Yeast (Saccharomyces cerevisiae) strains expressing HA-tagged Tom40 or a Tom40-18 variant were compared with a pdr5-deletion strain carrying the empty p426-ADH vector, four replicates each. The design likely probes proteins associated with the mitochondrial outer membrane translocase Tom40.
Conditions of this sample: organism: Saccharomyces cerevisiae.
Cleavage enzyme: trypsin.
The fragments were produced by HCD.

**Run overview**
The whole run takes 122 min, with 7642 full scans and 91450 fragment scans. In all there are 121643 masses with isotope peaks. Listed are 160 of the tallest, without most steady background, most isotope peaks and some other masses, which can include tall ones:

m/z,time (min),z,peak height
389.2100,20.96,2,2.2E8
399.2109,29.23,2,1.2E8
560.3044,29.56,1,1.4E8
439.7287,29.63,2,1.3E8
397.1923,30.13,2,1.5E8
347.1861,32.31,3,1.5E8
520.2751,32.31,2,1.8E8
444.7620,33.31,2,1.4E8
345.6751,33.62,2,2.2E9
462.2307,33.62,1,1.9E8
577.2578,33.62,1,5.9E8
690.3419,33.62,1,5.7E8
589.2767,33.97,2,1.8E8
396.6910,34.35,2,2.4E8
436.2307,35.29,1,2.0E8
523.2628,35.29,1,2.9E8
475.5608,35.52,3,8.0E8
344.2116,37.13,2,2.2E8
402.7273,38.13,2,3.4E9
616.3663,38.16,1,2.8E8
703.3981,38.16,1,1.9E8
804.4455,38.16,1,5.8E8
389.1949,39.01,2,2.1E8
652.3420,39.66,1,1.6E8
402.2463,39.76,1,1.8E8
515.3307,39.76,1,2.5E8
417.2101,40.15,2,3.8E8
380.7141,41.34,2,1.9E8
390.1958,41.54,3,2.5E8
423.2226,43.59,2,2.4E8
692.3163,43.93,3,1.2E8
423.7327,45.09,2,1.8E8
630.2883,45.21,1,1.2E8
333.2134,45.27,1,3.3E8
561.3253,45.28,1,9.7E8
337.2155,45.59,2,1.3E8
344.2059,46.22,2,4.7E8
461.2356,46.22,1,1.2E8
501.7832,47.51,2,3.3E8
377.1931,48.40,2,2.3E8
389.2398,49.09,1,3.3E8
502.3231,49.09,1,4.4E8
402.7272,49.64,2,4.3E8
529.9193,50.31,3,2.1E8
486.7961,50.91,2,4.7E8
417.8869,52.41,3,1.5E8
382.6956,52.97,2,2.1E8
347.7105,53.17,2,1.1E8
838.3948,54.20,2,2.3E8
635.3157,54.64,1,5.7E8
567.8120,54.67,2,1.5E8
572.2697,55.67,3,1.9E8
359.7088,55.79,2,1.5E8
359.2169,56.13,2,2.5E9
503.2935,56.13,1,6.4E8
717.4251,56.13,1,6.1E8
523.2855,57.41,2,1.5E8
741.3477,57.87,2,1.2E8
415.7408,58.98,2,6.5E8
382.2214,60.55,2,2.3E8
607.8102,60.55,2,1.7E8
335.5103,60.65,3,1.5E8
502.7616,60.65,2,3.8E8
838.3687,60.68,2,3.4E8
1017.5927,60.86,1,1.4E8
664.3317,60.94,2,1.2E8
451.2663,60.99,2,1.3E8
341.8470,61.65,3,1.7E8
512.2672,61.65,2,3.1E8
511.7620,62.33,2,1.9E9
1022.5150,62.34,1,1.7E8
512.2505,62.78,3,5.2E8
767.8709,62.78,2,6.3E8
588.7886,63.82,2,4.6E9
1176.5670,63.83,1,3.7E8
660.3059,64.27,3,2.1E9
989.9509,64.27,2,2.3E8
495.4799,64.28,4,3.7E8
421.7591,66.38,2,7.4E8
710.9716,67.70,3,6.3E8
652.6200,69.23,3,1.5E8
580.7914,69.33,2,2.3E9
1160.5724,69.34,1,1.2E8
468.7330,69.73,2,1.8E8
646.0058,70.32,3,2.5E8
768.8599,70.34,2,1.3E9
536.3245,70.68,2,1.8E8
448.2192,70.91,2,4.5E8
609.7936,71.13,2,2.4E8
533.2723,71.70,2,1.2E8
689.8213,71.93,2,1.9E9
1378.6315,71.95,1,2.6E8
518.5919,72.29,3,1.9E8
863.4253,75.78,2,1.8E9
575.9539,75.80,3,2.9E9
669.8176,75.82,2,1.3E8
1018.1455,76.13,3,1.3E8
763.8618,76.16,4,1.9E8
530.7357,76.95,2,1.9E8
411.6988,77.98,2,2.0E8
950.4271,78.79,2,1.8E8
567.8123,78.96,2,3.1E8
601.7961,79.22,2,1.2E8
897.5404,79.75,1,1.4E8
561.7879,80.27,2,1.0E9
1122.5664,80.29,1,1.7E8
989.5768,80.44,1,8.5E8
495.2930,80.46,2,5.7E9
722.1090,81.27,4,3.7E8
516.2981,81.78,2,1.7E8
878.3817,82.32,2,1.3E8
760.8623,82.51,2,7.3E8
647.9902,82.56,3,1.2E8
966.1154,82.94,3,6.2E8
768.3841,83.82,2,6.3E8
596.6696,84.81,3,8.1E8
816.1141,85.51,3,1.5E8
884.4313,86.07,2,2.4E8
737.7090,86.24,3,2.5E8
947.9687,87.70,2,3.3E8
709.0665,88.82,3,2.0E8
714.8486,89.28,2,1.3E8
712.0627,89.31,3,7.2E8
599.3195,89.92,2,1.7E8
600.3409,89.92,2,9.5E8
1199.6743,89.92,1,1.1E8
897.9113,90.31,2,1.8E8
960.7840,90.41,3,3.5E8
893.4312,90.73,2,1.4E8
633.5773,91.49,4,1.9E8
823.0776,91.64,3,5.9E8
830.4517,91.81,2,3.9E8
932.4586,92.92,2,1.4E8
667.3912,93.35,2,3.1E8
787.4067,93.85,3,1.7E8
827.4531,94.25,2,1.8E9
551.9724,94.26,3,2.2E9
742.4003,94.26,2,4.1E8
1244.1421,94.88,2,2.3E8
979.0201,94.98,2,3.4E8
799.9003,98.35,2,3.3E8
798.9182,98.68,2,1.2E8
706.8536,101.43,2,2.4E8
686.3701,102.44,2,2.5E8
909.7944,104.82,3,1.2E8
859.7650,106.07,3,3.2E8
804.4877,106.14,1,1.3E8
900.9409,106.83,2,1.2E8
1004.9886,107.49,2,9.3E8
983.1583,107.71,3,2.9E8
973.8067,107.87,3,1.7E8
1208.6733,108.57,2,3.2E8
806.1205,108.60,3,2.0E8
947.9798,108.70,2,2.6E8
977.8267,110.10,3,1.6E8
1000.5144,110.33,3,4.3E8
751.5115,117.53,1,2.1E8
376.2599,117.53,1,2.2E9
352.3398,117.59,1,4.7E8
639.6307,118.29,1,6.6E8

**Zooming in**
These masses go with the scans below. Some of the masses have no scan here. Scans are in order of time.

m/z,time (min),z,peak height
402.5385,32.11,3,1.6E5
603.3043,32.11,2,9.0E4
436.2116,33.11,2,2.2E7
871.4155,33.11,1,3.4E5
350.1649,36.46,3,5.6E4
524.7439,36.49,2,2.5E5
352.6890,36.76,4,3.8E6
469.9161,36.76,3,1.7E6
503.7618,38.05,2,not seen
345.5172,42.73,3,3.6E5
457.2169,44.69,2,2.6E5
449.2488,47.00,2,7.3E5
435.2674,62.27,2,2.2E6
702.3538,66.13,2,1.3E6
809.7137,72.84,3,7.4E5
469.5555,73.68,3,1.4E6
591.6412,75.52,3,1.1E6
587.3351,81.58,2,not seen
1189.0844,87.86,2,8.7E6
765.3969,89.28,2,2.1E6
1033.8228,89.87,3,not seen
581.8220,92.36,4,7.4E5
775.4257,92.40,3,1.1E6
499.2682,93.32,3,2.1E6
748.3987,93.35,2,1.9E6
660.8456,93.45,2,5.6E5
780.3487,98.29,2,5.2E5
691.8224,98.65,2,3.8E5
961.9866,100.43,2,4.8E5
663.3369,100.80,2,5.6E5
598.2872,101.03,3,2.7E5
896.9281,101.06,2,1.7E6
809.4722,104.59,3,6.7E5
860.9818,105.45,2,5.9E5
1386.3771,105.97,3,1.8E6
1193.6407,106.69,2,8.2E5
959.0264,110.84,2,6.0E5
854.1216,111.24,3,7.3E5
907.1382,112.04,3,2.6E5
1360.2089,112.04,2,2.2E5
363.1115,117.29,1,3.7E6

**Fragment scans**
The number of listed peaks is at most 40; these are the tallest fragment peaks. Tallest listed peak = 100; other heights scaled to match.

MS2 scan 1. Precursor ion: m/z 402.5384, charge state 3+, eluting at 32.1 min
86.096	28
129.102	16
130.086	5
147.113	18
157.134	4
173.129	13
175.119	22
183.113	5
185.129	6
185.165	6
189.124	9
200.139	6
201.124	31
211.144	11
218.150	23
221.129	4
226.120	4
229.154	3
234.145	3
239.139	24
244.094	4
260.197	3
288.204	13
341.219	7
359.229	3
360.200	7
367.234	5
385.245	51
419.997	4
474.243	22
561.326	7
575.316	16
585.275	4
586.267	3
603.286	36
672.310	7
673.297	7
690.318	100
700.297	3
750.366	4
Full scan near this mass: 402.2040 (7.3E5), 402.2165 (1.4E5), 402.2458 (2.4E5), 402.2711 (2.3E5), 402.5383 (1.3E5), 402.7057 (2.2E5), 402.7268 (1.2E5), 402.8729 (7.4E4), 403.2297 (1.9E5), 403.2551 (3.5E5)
Rank 1: IVNEASDKDSK
Conf.: 90%
Other candidates: none
Assigned peaks: 86.096 (imm(L/I)), 129.102 (y1-H2O), 130.086 (y1-NH3), 147.113 (y1), 185.165 (a2), 234.145 (y2), 239.139 (y4++), 750.366 (y7)

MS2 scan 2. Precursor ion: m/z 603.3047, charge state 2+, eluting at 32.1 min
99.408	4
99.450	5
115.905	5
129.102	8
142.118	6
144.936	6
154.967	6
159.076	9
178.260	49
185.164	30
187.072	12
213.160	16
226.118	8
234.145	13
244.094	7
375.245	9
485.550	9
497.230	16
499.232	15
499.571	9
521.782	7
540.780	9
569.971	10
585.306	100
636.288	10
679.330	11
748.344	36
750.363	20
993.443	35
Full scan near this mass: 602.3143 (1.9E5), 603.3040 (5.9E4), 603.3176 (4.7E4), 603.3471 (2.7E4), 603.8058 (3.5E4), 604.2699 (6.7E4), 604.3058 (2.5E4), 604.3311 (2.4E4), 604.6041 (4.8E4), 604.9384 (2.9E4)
Rank 1: IVNEASDKDSK
Conf.: 90%
Other candidates: none
Assigned peaks: 129.102 (y1-H2O), 185.164 (a2), 213.160 (b2), 234.145 (y2), 497.230 (y9++), 679.330 (y6), 750.363 (y7), 993.443 (y9)

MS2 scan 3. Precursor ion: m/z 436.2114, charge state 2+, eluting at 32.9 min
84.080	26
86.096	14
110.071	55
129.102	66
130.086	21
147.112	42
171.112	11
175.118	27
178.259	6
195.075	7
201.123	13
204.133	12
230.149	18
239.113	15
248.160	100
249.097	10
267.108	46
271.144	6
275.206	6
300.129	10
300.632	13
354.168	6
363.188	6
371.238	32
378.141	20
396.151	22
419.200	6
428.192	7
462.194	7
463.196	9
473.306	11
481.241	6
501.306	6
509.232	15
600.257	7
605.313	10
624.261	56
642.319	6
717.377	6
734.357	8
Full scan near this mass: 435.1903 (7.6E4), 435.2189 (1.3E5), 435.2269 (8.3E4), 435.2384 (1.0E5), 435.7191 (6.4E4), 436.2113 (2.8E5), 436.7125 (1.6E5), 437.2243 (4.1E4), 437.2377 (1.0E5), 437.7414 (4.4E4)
Rank 1: HEEIDTK
Conf.: 99%
Other candidates: none
Assigned peaks: 84.080 (imm(K-NH3)), 86.096 (imm(L/I)), 110.071 (imm(H)), 129.102 (y1-H2O), 130.086 (y1-NH3), 147.112 (y1), 230.149 (y2-H2O), 239.113 (a2), 248.160 (y2), 249.097 (b2-H2O), 267.108 (b2), 363.188 (y3), 378.141 (b3-H2O), 396.151 (b3), 481.241 (a4), 509.232 (b4), 605.313 (y5), 624.261 (b5), 734.357 (y6)

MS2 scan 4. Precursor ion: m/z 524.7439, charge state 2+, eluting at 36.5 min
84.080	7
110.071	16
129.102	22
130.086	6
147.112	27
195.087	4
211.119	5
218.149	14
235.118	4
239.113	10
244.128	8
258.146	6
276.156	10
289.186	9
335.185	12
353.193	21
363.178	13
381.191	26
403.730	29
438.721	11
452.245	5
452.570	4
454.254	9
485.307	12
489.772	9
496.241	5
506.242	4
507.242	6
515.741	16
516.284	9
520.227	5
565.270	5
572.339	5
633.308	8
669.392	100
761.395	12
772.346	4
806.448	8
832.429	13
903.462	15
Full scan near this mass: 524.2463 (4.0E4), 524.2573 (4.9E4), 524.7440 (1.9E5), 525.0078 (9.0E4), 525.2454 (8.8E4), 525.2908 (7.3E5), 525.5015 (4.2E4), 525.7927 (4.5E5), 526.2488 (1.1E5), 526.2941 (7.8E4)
Rank 1: GDDKIDEEK
Conf.: 99%
Other candidates: none
Assigned peaks: 84.080 (imm(K-NH3)), 129.102 (y1-H2O), 130.086 (y1-NH3), 147.112 (y1), 258.146 (y2-H2O), 276.156 (y2), 438.721 (y7++), 496.241 (y8++), 515.741 (prec-H2O++), 520.227 (y4), 633.308 (y5), 761.395 (y6)
Probable second peptide in the scan: AATHPSPVAAK, 2+, precursor 525.29. Ions: 218.149 (y2), 244.128 (b3), 289.186 (y3), 381.191 (b4), 485.307 (y5), 565.270 (b6), 572.339 (y6), 669.392 (y7), 806.448 (y8), 832.429 (b9)

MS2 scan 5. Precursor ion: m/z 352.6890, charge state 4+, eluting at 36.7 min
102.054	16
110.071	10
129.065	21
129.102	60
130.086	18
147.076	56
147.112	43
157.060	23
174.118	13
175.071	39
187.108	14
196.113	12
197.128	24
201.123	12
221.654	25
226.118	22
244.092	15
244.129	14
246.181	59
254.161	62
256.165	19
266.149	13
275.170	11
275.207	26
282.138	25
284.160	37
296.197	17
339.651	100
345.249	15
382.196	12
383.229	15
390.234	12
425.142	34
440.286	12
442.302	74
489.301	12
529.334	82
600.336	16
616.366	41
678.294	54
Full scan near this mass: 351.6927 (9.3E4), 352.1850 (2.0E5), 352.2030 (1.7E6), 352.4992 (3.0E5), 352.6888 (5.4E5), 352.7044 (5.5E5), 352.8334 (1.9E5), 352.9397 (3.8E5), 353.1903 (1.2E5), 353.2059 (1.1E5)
Rank 1: RPHGDDLQVDKK
Conf.: 99%
Other candidates: none
Assigned peaks: 110.071 (imm(H)), 129.102 (y1-H2O), 130.086 (y1-NH3), 147.112 (y1), 187.108 (b3-H2O++), 196.113 (b3++), 254.161 (b2), 275.207 (y2), 282.138 (b5++), 339.651 (b6++), 390.234 (y3), 425.142 (internal HGDD), 489.301 (y4), 600.336 (y5-NH3), 678.294 (b6)

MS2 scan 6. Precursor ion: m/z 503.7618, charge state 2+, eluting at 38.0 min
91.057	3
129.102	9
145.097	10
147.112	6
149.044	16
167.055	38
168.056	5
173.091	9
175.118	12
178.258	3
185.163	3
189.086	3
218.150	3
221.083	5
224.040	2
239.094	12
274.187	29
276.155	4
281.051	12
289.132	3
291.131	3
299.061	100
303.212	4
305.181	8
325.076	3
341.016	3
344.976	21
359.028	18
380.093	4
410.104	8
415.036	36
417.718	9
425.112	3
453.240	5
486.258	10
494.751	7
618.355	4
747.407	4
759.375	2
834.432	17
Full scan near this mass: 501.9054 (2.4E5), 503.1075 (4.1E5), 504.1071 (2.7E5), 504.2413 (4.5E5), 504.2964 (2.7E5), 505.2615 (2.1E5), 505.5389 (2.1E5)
Rank 1: no confident match

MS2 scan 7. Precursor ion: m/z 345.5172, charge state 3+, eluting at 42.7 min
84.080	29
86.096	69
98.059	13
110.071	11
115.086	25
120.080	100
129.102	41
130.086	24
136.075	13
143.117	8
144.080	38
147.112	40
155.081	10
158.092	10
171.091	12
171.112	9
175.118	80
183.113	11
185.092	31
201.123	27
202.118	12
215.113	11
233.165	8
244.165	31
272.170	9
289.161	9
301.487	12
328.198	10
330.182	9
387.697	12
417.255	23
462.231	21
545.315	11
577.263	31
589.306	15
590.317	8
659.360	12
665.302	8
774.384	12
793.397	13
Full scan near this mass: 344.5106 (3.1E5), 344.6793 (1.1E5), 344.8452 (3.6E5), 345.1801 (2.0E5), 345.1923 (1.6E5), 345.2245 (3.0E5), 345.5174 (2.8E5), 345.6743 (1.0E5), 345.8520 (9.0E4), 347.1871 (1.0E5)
Rank 1: FLDNQNKR
Conf.: 99%
Other candidates: none
Assigned peaks: 84.080 (imm(K-NH3)), 86.096 (imm(L/I)), 120.080 (imm(F)), 158.092 (y1-NH3), 175.118 (y1), 233.165 (a2), 330.182 (y5++), 387.697 (y6++), 417.255 (y3), 545.315 (y4), 659.360 (y5), 774.384 (y6)

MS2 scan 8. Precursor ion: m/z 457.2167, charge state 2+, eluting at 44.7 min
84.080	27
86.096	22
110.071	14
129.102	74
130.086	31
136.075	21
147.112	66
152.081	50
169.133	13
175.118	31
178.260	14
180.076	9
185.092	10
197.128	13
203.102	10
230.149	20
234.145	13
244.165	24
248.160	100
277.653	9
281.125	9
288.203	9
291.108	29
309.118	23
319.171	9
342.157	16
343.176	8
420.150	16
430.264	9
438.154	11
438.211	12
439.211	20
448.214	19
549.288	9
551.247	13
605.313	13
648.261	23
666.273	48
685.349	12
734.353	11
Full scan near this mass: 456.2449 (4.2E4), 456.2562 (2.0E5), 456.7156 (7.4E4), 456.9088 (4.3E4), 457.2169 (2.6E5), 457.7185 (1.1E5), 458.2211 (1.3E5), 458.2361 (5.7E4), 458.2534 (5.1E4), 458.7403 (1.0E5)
Relative to scan 3, the neutral mass is about 42.01 Da heavier. The peaks in common include that scan's y1, y2, y5 and y6. Moved by the same mass: scan 3's b2 to 309.118, b4 to 551.247, b5 to 666.273.
Rank 1: (+42.01)-HEEIDTK
Conf.: 90%
Other candidates: none
Assigned peaks: 84.080 (imm(K-NH3)), 86.096 (imm(L/I)), 110.071 (imm(H)), 129.102 (y1-H2O), 130.086 (y1-NH3), 147.112 (y1), 152.081 (a1), 180.076 (b1), 230.149 (y2-H2O), 248.160 (y2), 281.125 (a2), 291.108 (b2-H2O), 309.118 (b2), 420.150 (b3-H2O), 448.214 (prec-H2O++), 551.247 (b4), 605.313 (y5), 648.261 (b5-H2O), 666.273 (b5), 734.353 (y6)

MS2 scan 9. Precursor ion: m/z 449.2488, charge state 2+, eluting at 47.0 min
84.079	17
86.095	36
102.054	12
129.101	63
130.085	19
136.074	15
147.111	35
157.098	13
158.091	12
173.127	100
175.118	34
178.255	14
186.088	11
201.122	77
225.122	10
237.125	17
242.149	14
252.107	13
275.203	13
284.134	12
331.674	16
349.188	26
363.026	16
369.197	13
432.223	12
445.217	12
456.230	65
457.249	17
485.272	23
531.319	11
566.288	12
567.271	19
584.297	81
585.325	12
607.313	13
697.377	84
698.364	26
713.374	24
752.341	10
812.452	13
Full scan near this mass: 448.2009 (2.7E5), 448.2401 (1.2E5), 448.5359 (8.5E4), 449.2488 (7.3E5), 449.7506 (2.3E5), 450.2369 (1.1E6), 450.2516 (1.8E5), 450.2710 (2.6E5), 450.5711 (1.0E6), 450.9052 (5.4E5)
Rank 1: SLLQSGHR
Conf.: 95%
Other candidates: none
Assigned peaks: 86.095 (imm(L/I)), 158.091 (y1-NH3), 173.127 (a2), 175.118 (y1), 201.122 (b2), 242.149 (internal LQ), 284.134 (y5-NH3++), 349.188 (y6++), 369.197 (y3), 456.230 (y4), 697.377 (y6)

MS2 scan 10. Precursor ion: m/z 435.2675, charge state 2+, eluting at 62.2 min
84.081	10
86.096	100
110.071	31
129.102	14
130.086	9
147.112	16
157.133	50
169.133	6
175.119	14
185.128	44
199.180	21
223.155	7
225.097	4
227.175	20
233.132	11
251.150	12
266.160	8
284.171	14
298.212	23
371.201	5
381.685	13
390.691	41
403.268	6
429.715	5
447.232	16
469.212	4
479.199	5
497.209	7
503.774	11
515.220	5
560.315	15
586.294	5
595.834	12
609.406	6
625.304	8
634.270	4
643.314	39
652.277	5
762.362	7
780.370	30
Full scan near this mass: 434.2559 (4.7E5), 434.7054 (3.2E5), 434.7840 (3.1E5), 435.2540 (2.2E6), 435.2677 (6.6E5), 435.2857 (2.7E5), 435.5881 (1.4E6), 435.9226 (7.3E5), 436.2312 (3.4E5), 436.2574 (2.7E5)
Rank 1: M(+15.99)LIVLHK
Conf.: 99%
Other candidates: none
Assigned peaks: 84.081 (imm(K-NH3)), 86.096 (imm(L/I)), 110.071 (imm(H)), 129.102 (y1-H2O), 130.086 (y1-NH3), 147.112 (y1), 233.132 (a2), 266.160 (y2-H2O), 284.171 (y2), 403.268 (prec-CH4SO++), 609.406 (y5)
Probable second peptide in the scan: LALLLHGSQSHK, 3+, precursor 435.25. Ions: 185.128 (b2), 298.212 (b3), 371.201 (y3), 586.294 (y5), 643.314 (y6), 780.370 (y7)

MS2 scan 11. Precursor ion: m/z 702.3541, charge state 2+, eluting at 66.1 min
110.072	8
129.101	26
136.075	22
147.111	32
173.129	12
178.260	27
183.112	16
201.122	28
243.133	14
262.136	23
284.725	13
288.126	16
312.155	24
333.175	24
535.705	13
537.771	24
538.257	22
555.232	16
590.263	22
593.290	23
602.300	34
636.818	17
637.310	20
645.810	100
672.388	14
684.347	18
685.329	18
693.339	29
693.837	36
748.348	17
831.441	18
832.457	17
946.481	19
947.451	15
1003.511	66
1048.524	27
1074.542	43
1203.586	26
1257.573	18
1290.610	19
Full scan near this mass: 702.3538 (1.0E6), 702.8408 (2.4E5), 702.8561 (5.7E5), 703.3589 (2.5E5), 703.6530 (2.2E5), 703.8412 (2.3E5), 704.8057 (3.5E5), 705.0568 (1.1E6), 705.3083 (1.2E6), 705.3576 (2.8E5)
Rank 1: ISEAGDKLEQADK
Conf.: 99%
Other candidates: none
Assigned peaks: 129.101 (y1-H2O), 147.111 (y1), 173.129 (a2), 183.112 (b2-H2O), 201.122 (b2), 243.133 (internal LE), 262.136 (y2), 312.155 (b3-H2O), 333.175 (y3), 537.771 (y10++), 555.232 (b6-H2O), 593.290 (y11-H2O++), 602.300 (y11++), 636.818 (y12-H2O++), 637.310 (y12-NH3++), 645.810 (y12++), 693.339 (prec-H2O++), 693.837 (prec-NH3++), 831.441 (y7), 946.481 (y8), 1003.511 (y9), 1074.542 (y10), 1203.586 (y11), 1257.573 (b12), 1290.610 (y12)

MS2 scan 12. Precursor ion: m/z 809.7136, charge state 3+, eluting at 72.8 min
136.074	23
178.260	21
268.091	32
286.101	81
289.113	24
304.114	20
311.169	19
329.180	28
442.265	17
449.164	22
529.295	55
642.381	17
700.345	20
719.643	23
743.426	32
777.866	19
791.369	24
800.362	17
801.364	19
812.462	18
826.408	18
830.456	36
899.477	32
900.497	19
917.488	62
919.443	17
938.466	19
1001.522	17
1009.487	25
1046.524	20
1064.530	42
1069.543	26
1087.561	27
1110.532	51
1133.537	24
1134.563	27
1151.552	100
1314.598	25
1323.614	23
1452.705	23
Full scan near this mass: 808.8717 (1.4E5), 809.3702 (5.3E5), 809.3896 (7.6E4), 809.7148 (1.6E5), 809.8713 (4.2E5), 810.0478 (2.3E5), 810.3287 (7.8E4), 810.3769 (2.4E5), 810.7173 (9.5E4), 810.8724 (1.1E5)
Rank 1: SSGGSSQGEVVENVTANYAEDAKK
Conf.: 60%
Other candidates: anything else (prob. 40%)
Assigned peaks: 136.074 (imm(Y)), 289.113 (b4), 938.466 (y8), 1009.487 (y9), 1110.532 (y10), 1452.705 (y13)

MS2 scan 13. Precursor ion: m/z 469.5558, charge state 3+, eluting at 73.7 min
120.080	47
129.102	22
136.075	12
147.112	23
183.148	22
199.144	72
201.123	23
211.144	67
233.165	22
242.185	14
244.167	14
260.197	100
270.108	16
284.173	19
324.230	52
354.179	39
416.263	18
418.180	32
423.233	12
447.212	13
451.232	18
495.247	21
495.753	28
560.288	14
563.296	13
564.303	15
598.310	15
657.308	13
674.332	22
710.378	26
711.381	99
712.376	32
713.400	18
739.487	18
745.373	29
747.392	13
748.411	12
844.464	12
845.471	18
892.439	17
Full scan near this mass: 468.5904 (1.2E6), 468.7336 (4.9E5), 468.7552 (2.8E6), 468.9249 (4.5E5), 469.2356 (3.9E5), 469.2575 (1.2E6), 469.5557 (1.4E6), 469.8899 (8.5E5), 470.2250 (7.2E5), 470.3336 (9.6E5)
Rank 1: M(+15.99)GNVPFANEFHK
Conf.: 99%
Other candidates: none
Assigned peaks: 120.080 (imm(F)), 129.102 (y1-H2O), 147.112 (y1), 284.173 (y2), 354.179 (b4-CH4SO), 418.180 (b4), 451.232 (b5-CH4SO), 495.247 (y8++), 560.288 (y4), 657.308 (y5-NH3), 674.332 (y5), 745.373 (y6), 892.439 (y7)

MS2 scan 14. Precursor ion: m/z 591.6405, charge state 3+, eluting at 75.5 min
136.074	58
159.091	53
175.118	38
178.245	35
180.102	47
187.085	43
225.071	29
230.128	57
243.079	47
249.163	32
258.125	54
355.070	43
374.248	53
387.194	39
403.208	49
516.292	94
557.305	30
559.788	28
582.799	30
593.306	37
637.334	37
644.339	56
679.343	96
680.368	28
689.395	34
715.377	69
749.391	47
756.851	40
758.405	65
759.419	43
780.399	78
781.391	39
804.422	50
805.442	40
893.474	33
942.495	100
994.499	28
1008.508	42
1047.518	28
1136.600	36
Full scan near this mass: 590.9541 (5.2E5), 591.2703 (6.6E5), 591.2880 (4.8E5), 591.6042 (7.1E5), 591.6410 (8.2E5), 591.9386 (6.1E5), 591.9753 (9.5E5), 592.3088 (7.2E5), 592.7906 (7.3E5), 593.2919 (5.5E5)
Rank 1: AWELHKDITYLNNR
Conf.: 99%
Other candidates: none
Assigned peaks: 136.074 (imm(Y)), 159.091 (imm(W)), 175.118 (y1), 230.128 (a2), 258.125 (b2), 403.208 (y3), 516.292 (y4), 637.334 (y10++), 679.343 (y5), 749.391 (y12-H2O++), 758.405 (y12++), 780.399 (y6), 893.474 (y7), 1008.508 (y8), 1136.600 (y9)

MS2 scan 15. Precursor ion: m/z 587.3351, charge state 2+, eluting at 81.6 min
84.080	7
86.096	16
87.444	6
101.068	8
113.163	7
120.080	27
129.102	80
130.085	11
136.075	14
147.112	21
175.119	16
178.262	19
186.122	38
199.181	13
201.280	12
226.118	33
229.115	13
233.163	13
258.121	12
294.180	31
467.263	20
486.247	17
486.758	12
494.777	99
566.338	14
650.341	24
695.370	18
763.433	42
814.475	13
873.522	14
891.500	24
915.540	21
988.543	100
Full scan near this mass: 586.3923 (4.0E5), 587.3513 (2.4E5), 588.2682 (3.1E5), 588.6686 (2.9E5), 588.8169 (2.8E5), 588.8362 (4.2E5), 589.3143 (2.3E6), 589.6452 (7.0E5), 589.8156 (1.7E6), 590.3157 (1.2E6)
Rank 1: GKPQIQVEFK
Conf.: 99%
Other candidates: none
Assigned peaks: 84.080 (imm(K-NH3)), 86.096 (imm(L/I)), 120.080 (imm(F)), 129.102 (y1-H2O), 130.085 (y1-NH3), 147.112 (y1), 186.122 (b2), 226.118 (internal PQ), 294.180 (y2), 467.263 (internal PQIQ), 494.777 (y8++), 650.341 (y5), 695.370 (internal PQIQVE), 763.433 (y6), 891.500 (y7), 988.543 (y8)

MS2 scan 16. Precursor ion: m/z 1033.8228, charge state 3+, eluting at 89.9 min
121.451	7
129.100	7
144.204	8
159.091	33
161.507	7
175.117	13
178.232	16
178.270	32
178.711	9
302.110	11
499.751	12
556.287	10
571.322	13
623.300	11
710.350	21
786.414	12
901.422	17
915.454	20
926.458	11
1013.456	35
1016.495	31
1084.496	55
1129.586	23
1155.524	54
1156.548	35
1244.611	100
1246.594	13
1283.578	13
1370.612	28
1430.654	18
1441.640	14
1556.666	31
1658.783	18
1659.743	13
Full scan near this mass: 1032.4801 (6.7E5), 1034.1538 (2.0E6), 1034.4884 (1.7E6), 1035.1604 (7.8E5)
Rank 1: RLETASQETIDWLDASQAASTDEYKDR
Conf.: 99%
Other candidates: none
Assigned peaks: 159.091 (imm(W)), 175.117 (y1), 302.110 (internal DW), 499.751 (b9-H2O++), 556.287 (b10-H2O++), 571.322 (b5), 710.350 (y5), 786.414 (b7), 915.454 (b8), 1013.456 (y8), 1016.495 (b9), 1084.496 (y9), 1129.586 (b10), 1155.524 (y10), 1244.611 (b11), 1283.578 (y11), 1370.612 (y12), 1441.640 (y13), 1556.666 (y14), 1658.783 (b14)

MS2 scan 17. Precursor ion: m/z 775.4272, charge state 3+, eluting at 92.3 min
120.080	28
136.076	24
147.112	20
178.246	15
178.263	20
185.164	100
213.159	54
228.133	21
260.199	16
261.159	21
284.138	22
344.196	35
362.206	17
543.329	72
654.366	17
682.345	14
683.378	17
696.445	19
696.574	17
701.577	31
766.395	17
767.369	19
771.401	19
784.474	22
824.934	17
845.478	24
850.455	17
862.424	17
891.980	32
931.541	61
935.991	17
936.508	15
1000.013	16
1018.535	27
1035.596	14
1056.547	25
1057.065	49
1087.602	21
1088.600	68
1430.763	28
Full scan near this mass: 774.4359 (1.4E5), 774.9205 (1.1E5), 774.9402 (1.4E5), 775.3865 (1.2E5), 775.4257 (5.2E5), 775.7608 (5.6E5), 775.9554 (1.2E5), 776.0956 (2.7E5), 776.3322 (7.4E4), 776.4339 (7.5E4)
Rank 1: VILESHSKPTDSVFLQPWIK
Conf.: 99%
Other candidates: none
Assigned peaks: 120.080 (imm(F)), 147.112 (y1), 185.164 (a2), 213.159 (b2), 260.199 (y2), 261.159 (internal FL), 284.138 (internal PW), 543.329 (y4), 654.366 (y5-NH3), 766.395 (b7), 784.474 (y6), 891.980 (y15++), 931.541 (y7), 1000.013 (y17++), 1056.547 (y18++), 1430.763 (y12)

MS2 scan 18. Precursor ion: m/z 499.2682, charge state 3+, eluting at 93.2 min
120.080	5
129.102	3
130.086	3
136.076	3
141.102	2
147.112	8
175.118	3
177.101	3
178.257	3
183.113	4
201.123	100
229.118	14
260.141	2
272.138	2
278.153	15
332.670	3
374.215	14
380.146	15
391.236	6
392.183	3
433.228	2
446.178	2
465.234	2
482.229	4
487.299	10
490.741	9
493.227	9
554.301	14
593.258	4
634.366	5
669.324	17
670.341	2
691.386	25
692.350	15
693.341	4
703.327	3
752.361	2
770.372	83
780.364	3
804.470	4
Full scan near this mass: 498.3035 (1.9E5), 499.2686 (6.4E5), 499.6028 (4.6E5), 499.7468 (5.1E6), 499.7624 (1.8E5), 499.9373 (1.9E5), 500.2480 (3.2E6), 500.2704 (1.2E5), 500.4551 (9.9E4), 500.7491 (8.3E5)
Rank 1: SDKDFVIGFIAQR
Conf.: 99%
Other candidates: none
Assigned peaks: 120.080 (imm(F)), 175.118 (y1), 374.215 (y3), 487.299 (y4), 593.258 (b5), 634.366 (y5), 691.386 (y6), 804.470 (y7)

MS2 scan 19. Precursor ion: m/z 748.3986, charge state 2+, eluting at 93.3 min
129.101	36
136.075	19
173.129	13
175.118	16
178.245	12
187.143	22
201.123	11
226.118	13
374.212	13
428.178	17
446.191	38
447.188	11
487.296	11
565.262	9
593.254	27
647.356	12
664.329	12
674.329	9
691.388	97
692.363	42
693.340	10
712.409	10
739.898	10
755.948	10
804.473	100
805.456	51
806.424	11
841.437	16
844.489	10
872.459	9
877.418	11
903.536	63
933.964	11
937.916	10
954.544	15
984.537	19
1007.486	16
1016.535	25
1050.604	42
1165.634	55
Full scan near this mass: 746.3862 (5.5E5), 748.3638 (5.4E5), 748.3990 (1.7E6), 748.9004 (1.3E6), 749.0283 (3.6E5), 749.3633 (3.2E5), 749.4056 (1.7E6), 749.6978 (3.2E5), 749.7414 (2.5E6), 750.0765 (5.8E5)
Same neutral mass as scan 18, at another charge and at about the same time. Shared peaks include that scan's b5, y1, y3, y4, y6 and y7.
Rank 1: SDKDFVIGFIAQR
Conf.: 99%
Other candidates: none
Assigned peaks: 175.118 (y1), 374.212 (y3), 428.178 (b4-H2O), 446.191 (b4), 487.296 (y4), 565.262 (a5), 593.254 (b5), 691.388 (y6), 804.473 (y7), 903.536 (y8), 1050.604 (y9), 1165.634 (y10)

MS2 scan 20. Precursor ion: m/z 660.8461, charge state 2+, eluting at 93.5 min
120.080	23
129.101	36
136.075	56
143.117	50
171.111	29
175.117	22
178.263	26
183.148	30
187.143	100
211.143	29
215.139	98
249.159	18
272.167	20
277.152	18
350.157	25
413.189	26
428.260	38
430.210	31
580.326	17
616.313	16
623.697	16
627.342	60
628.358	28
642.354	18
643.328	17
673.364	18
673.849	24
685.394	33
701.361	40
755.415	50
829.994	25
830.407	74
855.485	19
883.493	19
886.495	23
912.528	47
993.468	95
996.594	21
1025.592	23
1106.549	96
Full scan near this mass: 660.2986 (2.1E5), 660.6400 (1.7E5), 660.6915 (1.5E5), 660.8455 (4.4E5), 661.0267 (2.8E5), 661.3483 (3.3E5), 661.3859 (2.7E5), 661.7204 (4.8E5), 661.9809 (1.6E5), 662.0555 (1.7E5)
Rank 1: TLLYESYLYR
Conf.: 99%
Other candidates: none
Assigned peaks: 136.075 (imm(Y)), 175.117 (y1), 187.143 (a2), 215.139 (b2), 701.361 (y5), 830.407 (y6), 993.468 (y7), 1106.549 (y8)

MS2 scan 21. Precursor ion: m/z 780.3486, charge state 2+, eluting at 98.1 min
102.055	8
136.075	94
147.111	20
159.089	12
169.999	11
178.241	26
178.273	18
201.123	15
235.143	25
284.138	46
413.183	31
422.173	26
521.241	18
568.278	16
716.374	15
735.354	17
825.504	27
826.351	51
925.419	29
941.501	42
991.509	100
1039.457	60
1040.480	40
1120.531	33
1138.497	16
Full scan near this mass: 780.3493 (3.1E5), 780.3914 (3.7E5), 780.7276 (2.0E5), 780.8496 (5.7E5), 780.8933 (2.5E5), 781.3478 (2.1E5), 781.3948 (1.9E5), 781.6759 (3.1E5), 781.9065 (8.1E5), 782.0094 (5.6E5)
Rank 1: (-17.03)-QFYVNVEEEEYK
Conf.: 90%
Other candidates: none
Assigned peaks: 102.055 (imm(E)), 136.075 (imm(Y)), 147.111 (y1), 422.173 (b3), 521.241 (b4), 826.351 (y6), 925.419 (y7), 1039.457 (y8), 1120.531 (y9-H2O)

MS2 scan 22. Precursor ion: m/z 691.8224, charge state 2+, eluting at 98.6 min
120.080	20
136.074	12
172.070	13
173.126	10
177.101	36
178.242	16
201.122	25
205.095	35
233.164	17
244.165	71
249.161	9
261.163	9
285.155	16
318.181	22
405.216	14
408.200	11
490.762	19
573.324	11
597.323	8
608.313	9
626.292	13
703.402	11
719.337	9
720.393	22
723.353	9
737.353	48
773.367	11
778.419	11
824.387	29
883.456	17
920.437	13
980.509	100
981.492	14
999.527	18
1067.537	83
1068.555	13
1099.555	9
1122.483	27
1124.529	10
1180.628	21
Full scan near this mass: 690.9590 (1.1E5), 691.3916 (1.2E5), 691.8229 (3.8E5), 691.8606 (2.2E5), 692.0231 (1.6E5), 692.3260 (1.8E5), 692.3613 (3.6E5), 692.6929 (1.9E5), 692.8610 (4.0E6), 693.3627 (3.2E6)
Rank 1: FLSDFFYSNSR
Conf.: 80%
Other candidates: anything else (prob. 20%)
Assigned peaks: 120.080 (imm(F)), 136.074 (imm(Y)), 233.164 (a2), 261.163 (b2), 626.292 (y5), 773.367 (y6), 920.437 (b7), 1122.483 (y9)

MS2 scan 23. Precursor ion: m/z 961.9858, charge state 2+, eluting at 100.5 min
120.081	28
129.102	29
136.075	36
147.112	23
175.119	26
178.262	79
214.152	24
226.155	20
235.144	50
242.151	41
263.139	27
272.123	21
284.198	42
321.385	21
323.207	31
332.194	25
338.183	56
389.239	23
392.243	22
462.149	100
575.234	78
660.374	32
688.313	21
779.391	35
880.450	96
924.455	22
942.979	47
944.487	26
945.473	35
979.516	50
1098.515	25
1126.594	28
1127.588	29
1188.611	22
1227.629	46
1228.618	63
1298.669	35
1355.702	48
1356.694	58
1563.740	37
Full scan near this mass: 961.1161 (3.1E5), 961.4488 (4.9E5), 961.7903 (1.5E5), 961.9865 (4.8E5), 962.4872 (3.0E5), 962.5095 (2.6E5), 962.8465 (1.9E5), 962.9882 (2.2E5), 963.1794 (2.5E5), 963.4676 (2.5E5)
Rank 1: VYTGFGATFVGYSLQGAGK
Conf.: 99%
Other candidates: none
Assigned peaks: 120.081 (imm(F)), 129.102 (y1-H2O), 136.075 (imm(Y)), 147.112 (y1), 235.144 (a2), 263.139 (b2), 332.194 (y4), 660.374 (y7), 880.450 (y9), 979.516 (y10), 1126.594 (y11), 1127.588 (y11 isotope), 1227.629 (y12), 1298.669 (y13), 1355.702 (y14), 1356.694 (y14 isotope)

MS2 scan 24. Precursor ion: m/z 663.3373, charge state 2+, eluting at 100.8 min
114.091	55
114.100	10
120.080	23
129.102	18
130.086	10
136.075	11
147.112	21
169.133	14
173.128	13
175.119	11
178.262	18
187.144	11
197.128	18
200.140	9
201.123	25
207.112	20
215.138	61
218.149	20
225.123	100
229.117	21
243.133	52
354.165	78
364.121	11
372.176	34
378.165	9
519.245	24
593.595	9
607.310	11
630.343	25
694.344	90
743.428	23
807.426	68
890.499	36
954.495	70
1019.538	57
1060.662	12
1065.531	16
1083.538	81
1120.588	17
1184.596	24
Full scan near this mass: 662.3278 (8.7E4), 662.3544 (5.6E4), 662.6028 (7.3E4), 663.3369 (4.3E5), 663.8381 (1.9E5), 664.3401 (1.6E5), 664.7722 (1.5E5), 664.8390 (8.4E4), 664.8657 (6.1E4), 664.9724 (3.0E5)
Rank 1: (+42.01)-VTEFLSM(+15.99)ELAK
Conf.: 85%
Other candidates: anything else (prob. 15%)
Assigned peaks: 114.091 (a1), 120.080 (imm(F)), 129.102 (y1-H2O), 130.086 (y1-NH3), 147.112 (y1), 200.140 (y2-H2O), 201.123 (y2-NH3), 215.138 (a2), 218.149 (y2), 225.123 (b2-H2O), 243.133 (b2), 354.165 (b3-H2O), 372.176 (b3), 378.165 (internal TEF), 519.245 (b4), 607.310 (y5), 630.343 (y6-CH4SO), 694.344 (y6), 743.428 (y7-CH4SO), 807.426 (y7), 890.499 (y8-CH4SO), 954.495 (y8), 1019.538 (y9-CH4SO), 1065.531 (y9-H2O), 1083.538 (y9), 1120.588 (y10-CH4SO)

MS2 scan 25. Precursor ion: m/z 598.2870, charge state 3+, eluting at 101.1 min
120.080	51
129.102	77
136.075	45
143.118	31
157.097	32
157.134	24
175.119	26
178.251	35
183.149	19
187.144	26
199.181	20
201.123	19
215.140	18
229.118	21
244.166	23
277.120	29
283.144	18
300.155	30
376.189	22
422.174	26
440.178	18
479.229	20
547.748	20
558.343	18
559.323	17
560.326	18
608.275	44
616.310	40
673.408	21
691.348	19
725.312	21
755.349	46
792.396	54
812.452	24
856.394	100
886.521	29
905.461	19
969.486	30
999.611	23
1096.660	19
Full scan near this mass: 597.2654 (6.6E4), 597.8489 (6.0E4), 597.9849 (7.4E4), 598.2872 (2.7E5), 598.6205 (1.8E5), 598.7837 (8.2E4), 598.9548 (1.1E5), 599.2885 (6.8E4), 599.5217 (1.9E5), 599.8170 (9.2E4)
Rank 1: GVEYFEVITFEM(+15.99)GQK
Conf.: 99%
Other candidates: none
Assigned peaks: 120.080 (imm(F)), 129.102 (a2), 136.075 (imm(Y)), 157.097 (b2), 376.189 (internal FEV), 479.229 (y4), 608.275 (y5), 691.348 (y6-CH4SO), 725.312 (b6), 755.349 (y6), 792.396 (y7-CH4SO), 856.394 (y7), 969.486 (y8)

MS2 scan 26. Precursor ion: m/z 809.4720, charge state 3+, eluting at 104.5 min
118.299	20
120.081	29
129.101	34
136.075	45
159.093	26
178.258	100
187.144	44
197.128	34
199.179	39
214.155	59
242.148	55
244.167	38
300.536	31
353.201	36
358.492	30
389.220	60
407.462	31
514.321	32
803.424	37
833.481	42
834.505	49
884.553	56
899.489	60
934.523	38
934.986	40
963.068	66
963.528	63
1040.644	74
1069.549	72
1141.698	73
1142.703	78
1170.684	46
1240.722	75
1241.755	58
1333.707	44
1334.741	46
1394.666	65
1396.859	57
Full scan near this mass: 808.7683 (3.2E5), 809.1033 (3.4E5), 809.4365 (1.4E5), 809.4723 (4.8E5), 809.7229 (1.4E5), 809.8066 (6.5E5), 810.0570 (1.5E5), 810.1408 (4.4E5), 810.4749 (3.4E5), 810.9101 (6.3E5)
Rank 1: QLFIGAEGTIGVVTGVSIVAAAKPK
Conf.: 90%
Other candidates: none
Assigned peaks: 120.081 (imm(F)), 129.101 (y1-H2O), 214.155 (a2), 242.148 (b2), 244.167 (y2), 389.220 (b3), 834.505 (y18++), 884.553 (y9), 963.068 (y21++), 1040.644 (y11), 1069.549 (b11-H2O), 1141.698 (y12), 1142.703 (y12 isotope), 1396.859 (y15)

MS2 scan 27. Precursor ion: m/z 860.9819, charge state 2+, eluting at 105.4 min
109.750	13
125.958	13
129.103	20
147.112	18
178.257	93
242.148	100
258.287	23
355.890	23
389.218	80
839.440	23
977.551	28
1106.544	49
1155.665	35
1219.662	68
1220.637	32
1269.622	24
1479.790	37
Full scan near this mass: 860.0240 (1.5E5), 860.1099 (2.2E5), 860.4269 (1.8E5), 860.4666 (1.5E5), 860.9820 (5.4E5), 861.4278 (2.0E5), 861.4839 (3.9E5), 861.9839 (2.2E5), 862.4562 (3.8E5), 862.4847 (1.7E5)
Rank 1: IQFILEQM(+15.99)ELSILK
Conf.: 90%
Other candidates: none
Assigned peaks: 129.103 (y1-H2O), 147.112 (y1), 242.148 (b2), 389.218 (b3), 977.551 (y8), 1155.665 (y10-CH4SO), 1219.662 (y10), 1479.790 (y12)

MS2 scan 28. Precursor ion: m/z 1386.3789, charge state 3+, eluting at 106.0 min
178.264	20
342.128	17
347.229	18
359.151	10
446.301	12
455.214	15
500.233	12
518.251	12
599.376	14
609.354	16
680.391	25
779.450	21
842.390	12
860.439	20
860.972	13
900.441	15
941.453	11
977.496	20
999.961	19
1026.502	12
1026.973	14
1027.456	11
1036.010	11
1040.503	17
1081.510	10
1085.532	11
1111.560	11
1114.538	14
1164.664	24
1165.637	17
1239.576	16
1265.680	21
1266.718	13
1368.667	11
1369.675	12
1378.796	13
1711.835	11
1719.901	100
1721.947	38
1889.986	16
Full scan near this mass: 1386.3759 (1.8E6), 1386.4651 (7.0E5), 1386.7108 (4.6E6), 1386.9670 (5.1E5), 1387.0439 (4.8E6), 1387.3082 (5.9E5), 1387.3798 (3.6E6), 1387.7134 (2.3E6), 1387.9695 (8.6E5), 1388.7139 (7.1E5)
Rank 1: LSTSEIEASISNHENVSEAAVVGIPDELTGQTVVAYVSLK
Conf.: 90%
Other candidates: none
Assigned peaks: 342.128 (internal PDE), 347.229 (y3), 446.301 (y4), 455.214 (internal IPDE), 500.233 (b5-H2O), 518.251 (b5), 609.354 (y5), 680.391 (y6), 900.441 (b9-H2O), 999.961 (b19++), 1026.973 (b20-NH3++), 1164.664 (y11), 1369.675 (b13), 1378.796 (y13), 1711.835 (b16), 1719.901 (y16), 1889.986 (y18)

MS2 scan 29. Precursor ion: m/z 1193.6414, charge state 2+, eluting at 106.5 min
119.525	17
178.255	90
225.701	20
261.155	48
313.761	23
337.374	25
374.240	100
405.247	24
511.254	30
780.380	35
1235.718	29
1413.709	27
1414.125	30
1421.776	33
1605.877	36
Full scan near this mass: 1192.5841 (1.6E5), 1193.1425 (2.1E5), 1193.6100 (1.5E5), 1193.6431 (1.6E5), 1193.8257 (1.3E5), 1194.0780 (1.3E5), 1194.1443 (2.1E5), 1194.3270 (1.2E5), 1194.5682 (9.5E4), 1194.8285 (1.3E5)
Rank 1: ILQNEHTKTVLSQIFNEKDK as its M+1 isotope
Conf.: 60%
Other candidates: anything else (prob. 40%)
Assigned peaks: 780.380 (y6), 1421.776 (y12), 1605.877 (b14)

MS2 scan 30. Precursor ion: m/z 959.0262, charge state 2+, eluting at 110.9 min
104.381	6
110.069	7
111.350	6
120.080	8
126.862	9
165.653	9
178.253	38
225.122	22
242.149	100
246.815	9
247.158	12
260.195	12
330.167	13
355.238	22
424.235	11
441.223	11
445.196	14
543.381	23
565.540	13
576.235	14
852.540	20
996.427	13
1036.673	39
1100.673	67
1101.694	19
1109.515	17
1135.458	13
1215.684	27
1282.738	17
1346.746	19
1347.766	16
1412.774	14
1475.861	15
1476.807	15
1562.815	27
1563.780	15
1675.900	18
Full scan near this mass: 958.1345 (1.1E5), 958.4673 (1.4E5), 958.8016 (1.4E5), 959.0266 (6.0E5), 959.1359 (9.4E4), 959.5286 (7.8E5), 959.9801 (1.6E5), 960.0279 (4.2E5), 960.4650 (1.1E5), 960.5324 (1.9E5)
Rank 1: LQLSEMDPSM(+15.99)LIGILIK
Conf.: 90%
Other candidates: none
Assigned peaks: 225.122 (b2-NH3), 242.149 (b2), 260.195 (y2), 330.167 (internal LSE), 355.238 (b3), 543.381 (y5), 1036.673 (y10-CH4SO), 1100.673 (y10), 1215.684 (y11), 1282.738 (y12-CH4SO), 1346.746 (y12), 1562.815 (y14), 1675.900 (y15)

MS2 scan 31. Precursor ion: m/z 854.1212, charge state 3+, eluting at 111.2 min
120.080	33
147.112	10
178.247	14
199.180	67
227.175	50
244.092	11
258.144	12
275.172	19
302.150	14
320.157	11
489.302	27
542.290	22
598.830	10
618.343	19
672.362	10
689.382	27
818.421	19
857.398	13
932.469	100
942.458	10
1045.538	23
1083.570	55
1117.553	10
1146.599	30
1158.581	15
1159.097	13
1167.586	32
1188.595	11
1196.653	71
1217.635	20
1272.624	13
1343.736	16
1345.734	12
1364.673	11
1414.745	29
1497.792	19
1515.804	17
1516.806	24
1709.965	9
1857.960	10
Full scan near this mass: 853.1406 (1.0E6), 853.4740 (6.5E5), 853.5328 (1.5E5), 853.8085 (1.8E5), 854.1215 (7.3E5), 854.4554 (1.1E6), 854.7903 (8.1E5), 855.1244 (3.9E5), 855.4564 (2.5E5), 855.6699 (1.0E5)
Rank 1: IIIDEVRDEIFATINEAETLQK
Conf.: 99%
Other candidates: none
Assigned peaks: 120.080 (imm(F)), 147.112 (y1), 199.180 (a2), 227.175 (b2), 244.092 (internal NE), 258.144 (y2-NH3), 275.172 (y2), 302.150 (internal FAT-H2O), 320.157 (internal FAT), 489.302 (y4), 542.290 (b9++), 598.830 (b10++), 618.343 (y5), 672.362 (b11++), 689.382 (y6), 818.421 (y7), 932.469 (y8), 1045.538 (y9), 1083.570 (b9), 1146.599 (y10), 1158.581 (y20-H2O++), 1167.586 (y20++), 1196.653 (b10), 1217.635 (y11), 1343.736 (b11), 1414.745 (b12), 1497.792 (b13-H2O), 1515.804 (b13), 1516.806 (b13 isotope)

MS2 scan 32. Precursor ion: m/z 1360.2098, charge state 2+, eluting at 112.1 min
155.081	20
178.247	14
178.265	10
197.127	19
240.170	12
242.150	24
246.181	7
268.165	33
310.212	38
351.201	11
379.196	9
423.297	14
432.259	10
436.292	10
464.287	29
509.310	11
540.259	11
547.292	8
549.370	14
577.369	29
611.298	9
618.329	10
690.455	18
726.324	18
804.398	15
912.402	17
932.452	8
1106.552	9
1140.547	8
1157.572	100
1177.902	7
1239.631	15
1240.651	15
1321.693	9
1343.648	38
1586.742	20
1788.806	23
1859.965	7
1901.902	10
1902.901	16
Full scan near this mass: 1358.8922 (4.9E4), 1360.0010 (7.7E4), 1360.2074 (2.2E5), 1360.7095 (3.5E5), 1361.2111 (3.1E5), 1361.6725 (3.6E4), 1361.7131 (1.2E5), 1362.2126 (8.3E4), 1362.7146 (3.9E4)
Rank 1: LQPGLPVIISDGWWPQQWADWVK
Conf.: 99%
Other candidates: none
Assigned peaks: 155.081 (internal PG), 197.127 (internal PV), 242.150 (b2), 246.181 (y2), 268.165 (internal PGL), 310.212 (internal LPV), 379.196 (b4-NH3), 423.297 (internal LPVI), 432.259 (y3), 464.287 (internal PGLPV), 509.310 (b5), 540.259 (internal WPQQ), 547.292 (y4), 577.369 (internal PGLPVI), 618.329 (y5), 726.324 (internal PQQWAD), 804.398 (y6), 932.452 (y7), 1140.547 (y9-NH3), 1157.572 (y9), 1239.631 (y21++), 1343.648 (y10), 1586.742 (y12), 1788.806 (y14), 1901.902 (y15), 1902.901 (y15 isotope)

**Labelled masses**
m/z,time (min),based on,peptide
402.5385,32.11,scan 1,IVNEASDKDSK
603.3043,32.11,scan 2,IVNEASDKDSK
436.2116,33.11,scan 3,HEEIDTK
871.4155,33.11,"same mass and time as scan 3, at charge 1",HEEIDTK
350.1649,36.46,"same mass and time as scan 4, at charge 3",GDDKIDEEK
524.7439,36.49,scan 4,GDDKIDEEK
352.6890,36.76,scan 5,RPHGDDLQVDKK
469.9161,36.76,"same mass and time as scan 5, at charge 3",RPHGDDLQVDKK
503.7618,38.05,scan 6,unassigned
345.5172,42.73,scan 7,FLDNQNKR
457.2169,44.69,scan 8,(+42.01)-HEEIDTK
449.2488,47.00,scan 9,SLLQSGHR
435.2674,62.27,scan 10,M(+15.99)LIVLHK
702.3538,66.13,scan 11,ISEAGDKLEQADK
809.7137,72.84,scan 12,SSGGSSQGEVVENVTANYAEDAKK (uncertain)
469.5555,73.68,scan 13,M(+15.99)GNVPFANEFHK
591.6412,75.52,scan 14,AWELHKDITYLNNR
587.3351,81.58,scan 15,GKPQIQVEFK
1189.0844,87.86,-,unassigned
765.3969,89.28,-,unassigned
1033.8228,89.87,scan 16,RLETASQETIDWLDASQAASTDEYKDR
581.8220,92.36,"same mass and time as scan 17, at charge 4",VILESHSKPTDSVFLQPWIK
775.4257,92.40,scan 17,VILESHSKPTDSVFLQPWIK
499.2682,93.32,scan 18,SDKDFVIGFIAQR
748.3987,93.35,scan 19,SDKDFVIGFIAQR
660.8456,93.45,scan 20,TLLYESYLYR
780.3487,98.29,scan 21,(-17.03)-QFYVNVEEEEYK
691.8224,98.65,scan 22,FLSDFFYSNSR (uncertain)
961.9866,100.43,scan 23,VYTGFGATFVGYSLQGAGK
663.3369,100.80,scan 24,(+42.01)-VTEFLSM(+15.99)ELAK
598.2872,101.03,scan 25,GVEYFEVITFEM(+15.99)GQK
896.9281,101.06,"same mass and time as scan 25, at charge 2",GVEYFEVITFEM(+15.99)GQK
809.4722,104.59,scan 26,QLFIGAEGTIGVVTGVSIVAAAKPK
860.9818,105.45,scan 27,IQFILEQM(+15.99)ELSILK
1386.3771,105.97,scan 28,LSTSEIEASISNHENVSEAAVVGIPDELTGQTVVAYVSLK
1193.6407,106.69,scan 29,ILQNEHTKTVLSQIFNEKDK as its M+1 isotope (uncertain)
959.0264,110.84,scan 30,LQLSEMDPSM(+15.99)LIGILIK
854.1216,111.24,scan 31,IIIDEVRDEIFATINEAETLQK
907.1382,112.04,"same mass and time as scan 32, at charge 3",LQPGLPVIISDGWWPQQWADWVK
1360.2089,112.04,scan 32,LQPGLPVIISDGWWPQQWADWVK
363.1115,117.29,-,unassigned